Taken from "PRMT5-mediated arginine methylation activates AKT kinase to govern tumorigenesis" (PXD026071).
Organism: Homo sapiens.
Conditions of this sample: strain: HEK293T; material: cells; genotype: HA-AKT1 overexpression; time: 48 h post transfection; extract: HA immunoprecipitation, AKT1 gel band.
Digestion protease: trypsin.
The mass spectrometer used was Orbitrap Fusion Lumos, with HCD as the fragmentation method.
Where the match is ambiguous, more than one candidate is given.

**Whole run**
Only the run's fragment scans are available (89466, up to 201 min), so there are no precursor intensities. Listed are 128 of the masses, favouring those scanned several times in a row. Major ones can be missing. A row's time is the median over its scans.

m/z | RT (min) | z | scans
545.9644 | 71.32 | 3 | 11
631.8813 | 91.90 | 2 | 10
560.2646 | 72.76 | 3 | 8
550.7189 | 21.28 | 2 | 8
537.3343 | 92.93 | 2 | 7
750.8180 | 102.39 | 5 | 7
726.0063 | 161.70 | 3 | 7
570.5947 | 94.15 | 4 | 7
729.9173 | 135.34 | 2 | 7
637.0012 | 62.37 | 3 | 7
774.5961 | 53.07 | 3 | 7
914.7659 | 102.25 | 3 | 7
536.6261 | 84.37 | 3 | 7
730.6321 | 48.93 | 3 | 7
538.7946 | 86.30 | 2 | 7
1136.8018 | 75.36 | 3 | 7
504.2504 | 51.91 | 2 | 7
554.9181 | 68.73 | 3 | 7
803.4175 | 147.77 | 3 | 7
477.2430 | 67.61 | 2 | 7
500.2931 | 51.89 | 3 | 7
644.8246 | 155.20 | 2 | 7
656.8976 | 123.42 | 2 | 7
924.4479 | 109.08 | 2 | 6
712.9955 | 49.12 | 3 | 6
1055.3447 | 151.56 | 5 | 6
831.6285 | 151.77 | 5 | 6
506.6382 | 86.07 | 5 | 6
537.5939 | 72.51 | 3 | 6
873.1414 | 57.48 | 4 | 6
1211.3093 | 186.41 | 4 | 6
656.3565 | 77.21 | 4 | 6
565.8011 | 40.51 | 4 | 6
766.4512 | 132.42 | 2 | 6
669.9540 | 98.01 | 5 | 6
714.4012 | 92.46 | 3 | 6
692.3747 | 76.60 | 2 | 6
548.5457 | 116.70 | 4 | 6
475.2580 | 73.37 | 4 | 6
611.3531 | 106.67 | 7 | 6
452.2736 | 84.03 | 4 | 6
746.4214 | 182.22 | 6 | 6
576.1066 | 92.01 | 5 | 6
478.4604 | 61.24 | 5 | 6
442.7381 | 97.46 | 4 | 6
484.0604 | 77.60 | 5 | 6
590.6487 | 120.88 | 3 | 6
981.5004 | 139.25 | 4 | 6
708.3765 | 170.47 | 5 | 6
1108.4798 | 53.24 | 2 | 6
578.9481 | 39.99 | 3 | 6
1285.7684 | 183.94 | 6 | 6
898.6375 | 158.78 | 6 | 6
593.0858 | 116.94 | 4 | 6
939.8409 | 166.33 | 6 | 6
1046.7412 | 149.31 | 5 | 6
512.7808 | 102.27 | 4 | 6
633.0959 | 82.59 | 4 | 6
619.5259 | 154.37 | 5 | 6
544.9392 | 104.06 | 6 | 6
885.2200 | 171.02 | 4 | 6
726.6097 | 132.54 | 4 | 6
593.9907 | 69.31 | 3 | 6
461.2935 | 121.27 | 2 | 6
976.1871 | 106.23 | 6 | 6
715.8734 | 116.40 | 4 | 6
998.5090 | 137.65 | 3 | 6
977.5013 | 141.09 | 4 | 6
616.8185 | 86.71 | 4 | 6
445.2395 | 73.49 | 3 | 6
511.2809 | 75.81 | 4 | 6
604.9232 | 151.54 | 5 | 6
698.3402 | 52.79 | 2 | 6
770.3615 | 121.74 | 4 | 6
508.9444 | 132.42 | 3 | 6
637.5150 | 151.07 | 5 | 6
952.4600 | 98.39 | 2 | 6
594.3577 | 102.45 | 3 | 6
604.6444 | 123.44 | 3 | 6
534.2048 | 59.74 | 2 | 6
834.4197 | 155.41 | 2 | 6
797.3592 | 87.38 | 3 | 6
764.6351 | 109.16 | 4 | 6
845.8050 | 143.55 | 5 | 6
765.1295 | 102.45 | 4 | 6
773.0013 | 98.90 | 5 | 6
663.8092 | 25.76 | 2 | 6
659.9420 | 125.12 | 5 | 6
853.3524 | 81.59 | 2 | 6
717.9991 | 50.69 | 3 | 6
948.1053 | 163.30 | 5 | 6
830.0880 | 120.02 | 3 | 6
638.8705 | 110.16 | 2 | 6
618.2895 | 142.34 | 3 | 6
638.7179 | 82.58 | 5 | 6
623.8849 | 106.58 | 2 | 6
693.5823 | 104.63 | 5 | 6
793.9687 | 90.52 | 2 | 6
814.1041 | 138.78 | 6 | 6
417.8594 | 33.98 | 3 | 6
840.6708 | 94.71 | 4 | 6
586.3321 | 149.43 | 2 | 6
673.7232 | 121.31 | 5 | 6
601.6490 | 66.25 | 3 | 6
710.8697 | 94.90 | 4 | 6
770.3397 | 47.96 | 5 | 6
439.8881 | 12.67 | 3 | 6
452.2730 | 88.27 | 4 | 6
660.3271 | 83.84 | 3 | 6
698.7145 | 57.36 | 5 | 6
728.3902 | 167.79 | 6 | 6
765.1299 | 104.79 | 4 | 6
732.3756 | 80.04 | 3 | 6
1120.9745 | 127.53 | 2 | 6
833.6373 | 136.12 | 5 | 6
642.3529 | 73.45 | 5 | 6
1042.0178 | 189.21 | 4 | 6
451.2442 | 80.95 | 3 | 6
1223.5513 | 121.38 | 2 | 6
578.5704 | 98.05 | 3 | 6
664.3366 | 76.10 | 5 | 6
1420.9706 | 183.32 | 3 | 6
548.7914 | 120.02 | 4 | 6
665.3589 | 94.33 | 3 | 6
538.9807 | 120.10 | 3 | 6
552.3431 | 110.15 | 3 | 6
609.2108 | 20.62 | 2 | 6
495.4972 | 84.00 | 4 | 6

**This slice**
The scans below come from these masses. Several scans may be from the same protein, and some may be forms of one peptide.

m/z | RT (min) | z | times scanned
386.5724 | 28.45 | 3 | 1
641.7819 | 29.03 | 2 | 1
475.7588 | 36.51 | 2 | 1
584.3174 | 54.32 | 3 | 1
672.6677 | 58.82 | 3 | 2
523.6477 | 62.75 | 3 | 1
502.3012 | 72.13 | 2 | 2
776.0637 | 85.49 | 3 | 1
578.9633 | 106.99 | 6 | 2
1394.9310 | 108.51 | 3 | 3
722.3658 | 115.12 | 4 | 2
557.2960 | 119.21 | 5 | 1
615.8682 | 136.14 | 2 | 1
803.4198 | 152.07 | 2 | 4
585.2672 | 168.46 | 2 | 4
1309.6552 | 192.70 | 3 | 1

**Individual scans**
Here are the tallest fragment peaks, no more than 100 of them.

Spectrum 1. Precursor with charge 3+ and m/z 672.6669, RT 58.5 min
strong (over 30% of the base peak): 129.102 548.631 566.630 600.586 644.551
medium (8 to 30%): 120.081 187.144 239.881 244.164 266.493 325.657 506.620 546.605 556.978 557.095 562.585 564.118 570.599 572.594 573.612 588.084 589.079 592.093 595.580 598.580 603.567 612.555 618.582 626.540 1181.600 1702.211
Candidates: no peptide assigned

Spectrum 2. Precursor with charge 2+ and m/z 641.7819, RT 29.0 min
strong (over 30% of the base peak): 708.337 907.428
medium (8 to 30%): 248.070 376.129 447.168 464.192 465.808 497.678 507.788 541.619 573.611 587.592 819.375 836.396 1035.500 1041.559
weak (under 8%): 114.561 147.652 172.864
Candidates:
* SC[+57.0215]QAQPTTM[+31.9898]AR (very low)
Protein: Kappa-casein (CSN3, P02668, Bos taurus), a common contaminant, if the peptide is right
What each peak is:
y6: 708.337
y7: 836.396
y8: 907.428
y9: 1035.500
b2: 248.070
b3: 376.129
b4: 447.168
y7-NH3: 819.375

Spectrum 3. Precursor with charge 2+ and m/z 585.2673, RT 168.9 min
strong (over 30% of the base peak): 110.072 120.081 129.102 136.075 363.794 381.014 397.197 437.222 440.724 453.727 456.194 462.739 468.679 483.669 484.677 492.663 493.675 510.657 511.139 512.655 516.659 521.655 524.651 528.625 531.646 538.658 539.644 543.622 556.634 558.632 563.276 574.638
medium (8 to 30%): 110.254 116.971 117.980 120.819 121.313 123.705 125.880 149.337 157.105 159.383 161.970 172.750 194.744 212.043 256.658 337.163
Candidates: unassigned

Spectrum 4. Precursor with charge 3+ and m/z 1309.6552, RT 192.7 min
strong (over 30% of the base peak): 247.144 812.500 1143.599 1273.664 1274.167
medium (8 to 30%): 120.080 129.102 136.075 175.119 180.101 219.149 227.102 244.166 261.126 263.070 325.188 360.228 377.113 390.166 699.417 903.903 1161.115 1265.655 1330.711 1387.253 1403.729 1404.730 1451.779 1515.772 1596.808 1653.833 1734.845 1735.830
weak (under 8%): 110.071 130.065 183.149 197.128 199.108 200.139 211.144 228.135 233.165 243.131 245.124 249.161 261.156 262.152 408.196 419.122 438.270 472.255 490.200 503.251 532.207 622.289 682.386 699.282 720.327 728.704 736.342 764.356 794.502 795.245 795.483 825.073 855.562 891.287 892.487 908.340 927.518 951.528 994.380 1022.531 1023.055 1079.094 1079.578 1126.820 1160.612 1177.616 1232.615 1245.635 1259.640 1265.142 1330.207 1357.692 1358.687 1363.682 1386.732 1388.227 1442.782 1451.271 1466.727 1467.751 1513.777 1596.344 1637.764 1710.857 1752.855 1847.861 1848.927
Candidates:
* VFIM[+15.9949]DNC[+57.0215]EELIPEYLNFIRGVVDSEDLPLNISR as its M+1 isotope (fairly high)
Protein: Heat shock protein HSP 90-alpha (HSP90AA1, P07900)
What each peak is:
y1: 175.119
y2: 262.152
y6: 699.417
y7: 812.500
y8: 927.518
y10: 1143.599
y12: 1357.692
y14: 1513.777
y18²⁺: 1022.531
y19²⁺: 1079.094
y20²⁺: 1160.612
y22²⁺: 1273.664
y23²⁺: 1330.207
y24²⁺: 1386.732
y25²⁺: 1451.271
y26²⁺: 1515.772
b2: 247.144
b3: 360.228
b5: 622.289
b6: 736.342
y2-NH3: 245.124
y4-NH3: 472.255
y6-NH3: 682.386
y7-H2O: 794.502
y7-NH3: 795.483
y22-NH3²⁺: 1265.142
y25-NH3²⁺: 1442.782
a2: 219.149
int IP-CO: 183.149
int PE-CO: 199.108
int LN-CO: 200.139
int IP: 211.144
int PE: 227.102
int LN: 228.135
int EL: 243.131
int IM[+15.9949]: 261.126
int M[+15.9949]D: 263.070
int PLN: 325.188
int M[+15.9949]DN: 377.113
int PEY: 390.166
int FIM[+15.9949]: 408.196
int C[+57.0215]EE: 419.122
int LPLN: 438.270
int IPEY: 503.251
int C[+57.0215]EEL: 532.207
int PEYLNF: 764.356
F immonium: 120.080
Y immonium: 136.075
y20²⁺ iso1: 1161.115
y22²⁺ iso1: 1274.167
y23²⁺ iso1: 1330.711
y12 iso1: 1358.687
y25²⁺ iso1: 1451.779

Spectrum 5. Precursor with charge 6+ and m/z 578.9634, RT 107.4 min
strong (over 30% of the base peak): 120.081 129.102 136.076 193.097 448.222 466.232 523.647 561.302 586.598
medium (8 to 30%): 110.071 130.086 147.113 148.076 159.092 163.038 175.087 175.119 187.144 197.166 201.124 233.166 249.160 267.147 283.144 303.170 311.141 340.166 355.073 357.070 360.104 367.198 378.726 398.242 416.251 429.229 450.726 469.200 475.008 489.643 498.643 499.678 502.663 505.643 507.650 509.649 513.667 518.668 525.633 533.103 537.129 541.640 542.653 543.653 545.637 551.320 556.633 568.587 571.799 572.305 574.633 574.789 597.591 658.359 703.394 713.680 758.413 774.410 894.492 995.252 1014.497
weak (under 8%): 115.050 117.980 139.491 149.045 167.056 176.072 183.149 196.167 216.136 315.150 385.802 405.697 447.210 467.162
Candidates: no peptide assigned

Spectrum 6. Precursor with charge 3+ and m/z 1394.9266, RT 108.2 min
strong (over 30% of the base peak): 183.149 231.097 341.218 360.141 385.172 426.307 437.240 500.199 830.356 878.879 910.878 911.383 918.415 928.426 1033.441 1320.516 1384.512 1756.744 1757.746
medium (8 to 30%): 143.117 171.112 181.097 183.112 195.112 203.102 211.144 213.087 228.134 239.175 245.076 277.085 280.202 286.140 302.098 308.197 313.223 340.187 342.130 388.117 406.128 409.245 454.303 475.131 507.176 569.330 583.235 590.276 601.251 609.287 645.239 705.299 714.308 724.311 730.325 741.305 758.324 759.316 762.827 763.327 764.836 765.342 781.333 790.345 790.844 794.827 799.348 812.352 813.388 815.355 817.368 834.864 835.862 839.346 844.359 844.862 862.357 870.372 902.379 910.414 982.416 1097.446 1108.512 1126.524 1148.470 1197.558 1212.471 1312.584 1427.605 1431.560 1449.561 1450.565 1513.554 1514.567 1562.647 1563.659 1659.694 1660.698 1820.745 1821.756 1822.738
Candidates:
* LGLGIDEDDPTADDTSAAVTEEM[+15.9949]PPLEGDDDTSRM[+15.9949]EEVD (fairly high)
Protein: Heat shock protein HSP 90-alpha (HSP90AA1, P07900)
What each peak is:
y8: 982.416
y9: 1097.446
y10: 1212.471
y12: 1384.512
y13: 1513.554
y15²⁺: 862.357
y16: 1820.745
y16²⁺: 910.878
b2: 171.112
b4: 341.218
b5: 454.303
b6: 569.330
b8: 813.388
b9: 928.426
b11: 1126.524
b12: 1197.558
b13: 1312.584
b14: 1427.605
b18: 1757.746
y7-CH4SO: 817.368
y8-CH4SO: 918.415
y9-CH4SO: 1033.441
y10-CH4SO: 1148.470
y12-CH4SO: 1320.516
y13-CH4SO: 1449.561
y14-CH4SO: 1562.647
y15-CH4SO: 1659.694
y15-CH4SO²⁺: 830.356
y16-CH4SO: 1756.744
y16-CH4SO²⁺: 878.879
b9-H2O: 910.414
b11-H2O: 1108.512
a2: 143.117
a4: 313.223
a5: 426.307
int GLG: 228.134
int GID: 286.140
int ADD: 302.098
int PPL: 308.197
int PLE: 340.187
int TEE-H2O: 342.130
int TEE: 360.141
int DPTA: 385.172
int EEM[+15.9949]-H2O: 388.117
int EEM[+15.9949]: 406.128
int PPLE: 437.240
int DEDD: 475.131
int PTADD: 500.199
int TEEM[+15.9949]: 507.176
int PPLEGD: 609.287
y16²⁺ iso1: 911.383
y13-CH4SO iso1: 1450.565
y13 iso1: 1514.567
y14-CH4SO iso1: 1563.659
y15-CH4SO iso1: 1660.698
y16 iso1: 1821.756

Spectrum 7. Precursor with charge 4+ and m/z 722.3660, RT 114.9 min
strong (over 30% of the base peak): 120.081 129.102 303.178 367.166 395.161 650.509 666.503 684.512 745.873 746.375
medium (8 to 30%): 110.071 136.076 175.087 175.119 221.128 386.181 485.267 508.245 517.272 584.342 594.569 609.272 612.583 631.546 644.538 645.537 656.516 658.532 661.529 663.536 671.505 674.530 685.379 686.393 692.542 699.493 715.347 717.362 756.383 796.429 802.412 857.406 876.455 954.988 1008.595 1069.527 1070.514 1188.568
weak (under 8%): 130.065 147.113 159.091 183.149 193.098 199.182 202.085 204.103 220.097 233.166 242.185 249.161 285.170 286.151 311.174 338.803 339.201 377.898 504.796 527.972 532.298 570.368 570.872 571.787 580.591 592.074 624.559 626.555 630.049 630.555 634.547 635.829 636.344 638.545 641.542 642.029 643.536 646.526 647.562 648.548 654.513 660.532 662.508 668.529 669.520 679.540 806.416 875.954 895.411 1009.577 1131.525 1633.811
Candidates: no reliable match

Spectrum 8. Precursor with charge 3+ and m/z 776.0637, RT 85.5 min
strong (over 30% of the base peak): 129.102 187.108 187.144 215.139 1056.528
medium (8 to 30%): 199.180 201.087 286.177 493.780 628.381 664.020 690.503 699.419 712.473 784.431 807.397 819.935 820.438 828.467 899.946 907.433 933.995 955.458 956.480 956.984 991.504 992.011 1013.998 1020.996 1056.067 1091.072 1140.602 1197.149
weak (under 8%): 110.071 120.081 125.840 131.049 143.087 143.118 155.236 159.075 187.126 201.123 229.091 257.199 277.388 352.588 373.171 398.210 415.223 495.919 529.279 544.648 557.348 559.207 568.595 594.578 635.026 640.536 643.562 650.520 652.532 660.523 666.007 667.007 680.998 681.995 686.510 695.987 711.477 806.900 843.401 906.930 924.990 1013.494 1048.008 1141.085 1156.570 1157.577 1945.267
Candidates:
* TLAEINANRADAEEEAATRIPA (high)
Protein: Cytoplasmic dynein 1 intermediate chain 2 (DYNC1I2, Q13409)
What each peak is:
y2: 187.108
y5: 557.348
y6: 628.381
y7: 699.419
y8: 828.467
y11: 1157.577
y15²⁺: 807.397
y17²⁺: 899.946
y18²⁺: 956.480
y19²⁺: 1020.996
y20²⁺: 1056.528
b2: 215.139
b3: 286.177
b4: 415.223
b19²⁺: 1013.998
y20-NH3²⁺: 1048.008
a2: 187.144
int AE: 201.087
int EAAT: 373.171
y18²⁺ iso1: 956.984

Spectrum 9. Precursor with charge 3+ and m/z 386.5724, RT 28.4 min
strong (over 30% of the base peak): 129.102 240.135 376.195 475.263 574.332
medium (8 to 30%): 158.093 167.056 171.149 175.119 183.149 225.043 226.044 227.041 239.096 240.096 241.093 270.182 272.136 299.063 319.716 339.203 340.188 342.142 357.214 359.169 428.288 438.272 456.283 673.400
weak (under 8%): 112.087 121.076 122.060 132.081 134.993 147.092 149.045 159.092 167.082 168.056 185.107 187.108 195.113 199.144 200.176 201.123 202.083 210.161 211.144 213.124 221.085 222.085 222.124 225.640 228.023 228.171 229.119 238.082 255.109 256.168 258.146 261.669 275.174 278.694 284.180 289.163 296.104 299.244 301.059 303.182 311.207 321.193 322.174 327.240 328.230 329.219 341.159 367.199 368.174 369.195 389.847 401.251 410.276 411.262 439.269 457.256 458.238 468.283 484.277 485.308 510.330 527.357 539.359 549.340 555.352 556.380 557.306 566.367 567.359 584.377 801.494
Candidates:
* KVEKVVVSNR (high)
Protein: Heat shock protein HSP 90-alpha (HSP90AA1, P07900)
What each peak is:
y1: 175.119
y2: 289.163
y3: 376.195
y4: 475.263
y5: 574.332
y6: 673.400
y7: 801.494
y7²⁺: 401.251
b2: 228.171
b3: 357.214
b4: 485.308
b5: 584.377
y1-NH3: 158.093
y2-NH3: 272.136
y3-NH3: 359.169
y4-H2O: 457.256
y4-NH3: 458.238
y5-NH3: 557.306
b2-H2O: 210.161
b2-NH3: 211.144
b3-H2O: 339.203
b3-NH3: 340.188
b4-NH3: 468.283
b5-H2O: 566.367
b5-NH3²⁺: 284.180
a2: 200.176
a3: 329.219
a5: 556.380
int VV-CO: 171.149
int VS: 187.108
int VV: 199.144
int VE-CO: 201.123
int SN: 202.083
int VE: 229.119
int EK-H2O: 240.135
int EK: 258.146
int KVV: 327.240
int VEKV: 456.283
R-NH3 immonium: 112.087

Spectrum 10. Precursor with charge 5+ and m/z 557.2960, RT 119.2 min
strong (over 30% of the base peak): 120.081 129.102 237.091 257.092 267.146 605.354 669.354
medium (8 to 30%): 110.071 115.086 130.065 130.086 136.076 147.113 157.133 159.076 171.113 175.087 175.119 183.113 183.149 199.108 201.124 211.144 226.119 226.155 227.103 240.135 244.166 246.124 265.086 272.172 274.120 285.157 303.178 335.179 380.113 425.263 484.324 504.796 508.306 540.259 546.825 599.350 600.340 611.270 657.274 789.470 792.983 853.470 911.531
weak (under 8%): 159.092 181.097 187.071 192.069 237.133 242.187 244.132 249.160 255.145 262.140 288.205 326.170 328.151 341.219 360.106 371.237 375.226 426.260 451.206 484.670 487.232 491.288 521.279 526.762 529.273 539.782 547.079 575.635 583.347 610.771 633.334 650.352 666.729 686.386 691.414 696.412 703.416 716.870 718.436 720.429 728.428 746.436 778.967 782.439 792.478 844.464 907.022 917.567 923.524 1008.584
Candidates:
* TPEVDDEALEKFDKALKALPM[+15.9949]HIR (high)
Protein: Beta-lactoglobulin (LGB, P02754, Bos taurus), a common contaminant
What each peak is:
y1: 175.119
y2: 288.205
y3: 425.263
y5: 669.354
y5²⁺: 335.179
y6: 782.439
y7: 853.470
y8²⁺: 491.288
y10²⁺: 583.347
y15²⁺: 907.022
b2: 199.108
b3: 328.151
b6: 657.274
y5-CH4SO: 605.354
y5-CH4SO²⁺: 303.178
y6-CH4SO: 718.436
y7-CH4SO: 789.470
y8-CH4SO: 917.567
b2-H2O: 181.097
a2: 171.113
int PEV: 326.170
int DDE: 360.106
H immonium: 110.071
F immonium: 120.081

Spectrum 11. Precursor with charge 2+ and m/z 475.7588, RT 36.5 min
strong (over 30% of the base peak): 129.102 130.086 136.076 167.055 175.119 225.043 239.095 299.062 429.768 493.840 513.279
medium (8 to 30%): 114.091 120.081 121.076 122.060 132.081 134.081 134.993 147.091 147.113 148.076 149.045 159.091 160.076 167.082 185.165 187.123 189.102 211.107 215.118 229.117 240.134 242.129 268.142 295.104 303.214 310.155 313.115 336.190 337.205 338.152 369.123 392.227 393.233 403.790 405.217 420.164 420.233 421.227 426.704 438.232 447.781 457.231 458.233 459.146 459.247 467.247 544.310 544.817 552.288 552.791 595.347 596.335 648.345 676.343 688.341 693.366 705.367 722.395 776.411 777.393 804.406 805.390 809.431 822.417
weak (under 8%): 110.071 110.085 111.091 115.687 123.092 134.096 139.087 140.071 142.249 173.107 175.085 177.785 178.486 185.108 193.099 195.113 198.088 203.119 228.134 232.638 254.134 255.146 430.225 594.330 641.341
Candidates:
* [+27.9949]-ISQRYQK (medium)
Protein: Alpha-S2-casein (CSN1S2, P02663, Bos taurus), a common contaminant, if the peptide is right
What each peak is:
y1: 147.113
y3: 438.232
y4: 594.330
y5: 722.395
y6: 809.431
y6²⁺: 405.217
b2: 229.117
b4: 513.279
b5: 676.343
b6: 804.406
y1-H2O: 129.102
y1-NH3: 130.086
y5-NH3: 705.367
b2-H2O: 211.107
a1: 114.091
a5: 648.345
precursor-NH3²⁺: 467.247
Y immonium: 136.076

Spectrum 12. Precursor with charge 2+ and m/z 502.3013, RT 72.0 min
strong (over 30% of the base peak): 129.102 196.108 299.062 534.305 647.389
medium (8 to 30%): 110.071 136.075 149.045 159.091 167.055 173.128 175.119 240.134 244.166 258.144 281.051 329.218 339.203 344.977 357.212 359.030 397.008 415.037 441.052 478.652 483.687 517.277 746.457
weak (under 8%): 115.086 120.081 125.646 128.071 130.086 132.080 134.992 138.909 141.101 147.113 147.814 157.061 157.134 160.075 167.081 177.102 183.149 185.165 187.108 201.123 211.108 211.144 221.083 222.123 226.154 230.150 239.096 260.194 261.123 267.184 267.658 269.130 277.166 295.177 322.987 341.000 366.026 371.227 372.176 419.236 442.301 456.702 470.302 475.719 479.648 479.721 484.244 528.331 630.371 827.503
Candidates:
* [+27.9949]-TKVIPYVR (medium)
* TK[+27.9949]VIPYVR (very low)
Positional isomers that this scan does not fully resolve.
Protein: Alpha-S2-casein (CSN1S2, P02663, Bos taurus), a common contaminant
What each peak is, assuming the first:
y1: 175.119
y4: 534.305
y4²⁺: 267.658
y5: 647.389
y6: 746.457
b2: 258.144
b3: 357.212
b4: 470.302
y4-NH3: 517.277
y5-NH3: 630.371
b2-H2O: 240.134
b3-H2O: 339.203
a2: 230.150
a3: 329.218
a4: 442.301
Y immonium: 136.075

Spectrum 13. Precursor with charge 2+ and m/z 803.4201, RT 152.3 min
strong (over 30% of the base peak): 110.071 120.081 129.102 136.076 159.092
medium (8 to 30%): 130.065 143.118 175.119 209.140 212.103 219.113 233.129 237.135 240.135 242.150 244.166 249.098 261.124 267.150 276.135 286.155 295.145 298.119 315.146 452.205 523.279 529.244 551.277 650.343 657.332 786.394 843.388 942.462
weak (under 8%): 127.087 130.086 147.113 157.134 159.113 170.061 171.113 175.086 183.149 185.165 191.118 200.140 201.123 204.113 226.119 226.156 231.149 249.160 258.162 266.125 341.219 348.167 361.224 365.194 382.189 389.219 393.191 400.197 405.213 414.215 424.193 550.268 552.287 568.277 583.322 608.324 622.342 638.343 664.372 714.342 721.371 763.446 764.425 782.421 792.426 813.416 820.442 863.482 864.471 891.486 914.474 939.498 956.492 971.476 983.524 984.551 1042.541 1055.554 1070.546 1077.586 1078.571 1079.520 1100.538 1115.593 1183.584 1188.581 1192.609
Candidates: unidentified

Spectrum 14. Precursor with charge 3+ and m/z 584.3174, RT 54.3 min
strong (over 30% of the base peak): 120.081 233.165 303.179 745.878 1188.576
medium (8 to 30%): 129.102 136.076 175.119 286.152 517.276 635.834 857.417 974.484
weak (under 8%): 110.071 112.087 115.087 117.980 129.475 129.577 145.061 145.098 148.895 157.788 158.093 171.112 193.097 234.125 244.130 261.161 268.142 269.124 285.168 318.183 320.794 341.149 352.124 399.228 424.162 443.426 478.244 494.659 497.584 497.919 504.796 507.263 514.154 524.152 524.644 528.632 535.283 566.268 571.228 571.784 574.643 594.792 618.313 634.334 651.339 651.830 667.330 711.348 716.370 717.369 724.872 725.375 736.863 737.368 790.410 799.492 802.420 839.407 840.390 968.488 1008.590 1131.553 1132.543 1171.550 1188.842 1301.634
Candidates:
* FLGQATVALDEVFGAGR (low)
Protein: Rab11 family-interacting protein 5 (RAB11FIP5, Q9BXF6), if the peptide is right
What each peak is:
y1: 175.119
y3: 303.179
y5: 507.263
y14²⁺: 717.369
y15²⁺: 745.878
y16²⁺: 802.420
y16³⁺: 535.283
b2: 261.161
b3: 318.183
b5: 517.276
b6: 618.313
y1-NH3: 158.093
y3-H2O: 285.168
y3-NH3: 286.152
y15-NH3²⁺: 737.368
a2: 233.165
int LG: 171.112
R-NH3 immonium: 112.087
F immonium: 120.081

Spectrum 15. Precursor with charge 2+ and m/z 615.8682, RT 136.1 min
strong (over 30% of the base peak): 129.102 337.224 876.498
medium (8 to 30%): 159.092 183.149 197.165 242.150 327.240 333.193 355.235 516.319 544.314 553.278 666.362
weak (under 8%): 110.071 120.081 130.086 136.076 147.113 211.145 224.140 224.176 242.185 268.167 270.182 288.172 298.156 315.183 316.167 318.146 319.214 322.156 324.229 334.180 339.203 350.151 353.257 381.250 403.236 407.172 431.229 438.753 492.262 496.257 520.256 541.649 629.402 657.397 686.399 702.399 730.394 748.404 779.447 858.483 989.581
Candidates:
* [+27.9949]-VLRFIAEVQK (very low)
Protein: Melanoma-associated antigen D1 (MAGED1, Q9Y5V3), if the peptide is right
What each peak is:
y1: 147.113
b4: 544.314
b5: 657.397
y1-H2O: 129.102
y1-NH3: 130.086
F immonium: 120.081

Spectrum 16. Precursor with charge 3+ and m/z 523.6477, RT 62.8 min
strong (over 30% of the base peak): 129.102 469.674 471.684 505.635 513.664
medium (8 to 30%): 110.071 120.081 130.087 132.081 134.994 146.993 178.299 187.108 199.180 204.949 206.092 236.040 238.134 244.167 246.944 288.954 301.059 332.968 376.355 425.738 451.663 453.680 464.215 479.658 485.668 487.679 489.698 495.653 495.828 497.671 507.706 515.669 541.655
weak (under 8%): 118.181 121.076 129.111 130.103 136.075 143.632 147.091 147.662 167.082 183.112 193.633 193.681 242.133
Candidates: unidentified

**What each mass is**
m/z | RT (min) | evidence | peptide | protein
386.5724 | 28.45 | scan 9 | KVEKVVVSNR | HSP90AA1
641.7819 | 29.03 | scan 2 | SC[+57.0215]QAQPTTM[+31.9898]AR (only a guess) | CSN3 of Bos taurus, a contaminant, if the peptide is right
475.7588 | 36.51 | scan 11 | [+27.9949]-ISQRYQK (uncertain) | CSN1S2 of Bos taurus, a contaminant, if the peptide is right
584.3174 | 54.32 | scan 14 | FLGQATVALDEVFGAGR (uncertain) | RAB11FIP5, if the peptide is right
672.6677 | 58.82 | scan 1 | unlabelled | -
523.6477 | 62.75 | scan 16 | unlabelled | -
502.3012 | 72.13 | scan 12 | [+27.9949]-TKVIPYVR (site uncertain) | CSN1S2 of Bos taurus, a contaminant
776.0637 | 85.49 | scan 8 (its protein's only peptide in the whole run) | TLAEINANRADAEEEAATRIPA | DYNC1I2 (rests on one peptide)
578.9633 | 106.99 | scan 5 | unlabelled | -
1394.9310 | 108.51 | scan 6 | LGLGIDEDDPTADDTSAAVTEEM[+15.9949]PPLEGDDDTSRM[+15.9949]EEVD | HSP90AA1
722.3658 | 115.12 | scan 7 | unlabelled | -
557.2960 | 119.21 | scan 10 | TPEVDDEALEKFDKALKALPM[+15.9949]HIR | LGB of Bos taurus, a contaminant
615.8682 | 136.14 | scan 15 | [+27.9949]-VLRFIAEVQK (only a guess) | MAGED1, if the peptide is right
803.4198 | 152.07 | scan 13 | unlabelled | -
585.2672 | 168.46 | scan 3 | unlabelled | -
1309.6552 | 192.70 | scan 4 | VFIM[+15.9949]DNC[+57.0215]EELIPEYLNFIRGVVDSEDLPLNISR as its M+1 isotope | HSP90AA1

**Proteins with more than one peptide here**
- Scans 4, 6 and 9: 3 peptides of Heat shock protein HSP 90-alpha (HSP90AA1, P07900). These scans cover residues 368-400, 582-591 and 694-732 of its 732 residues.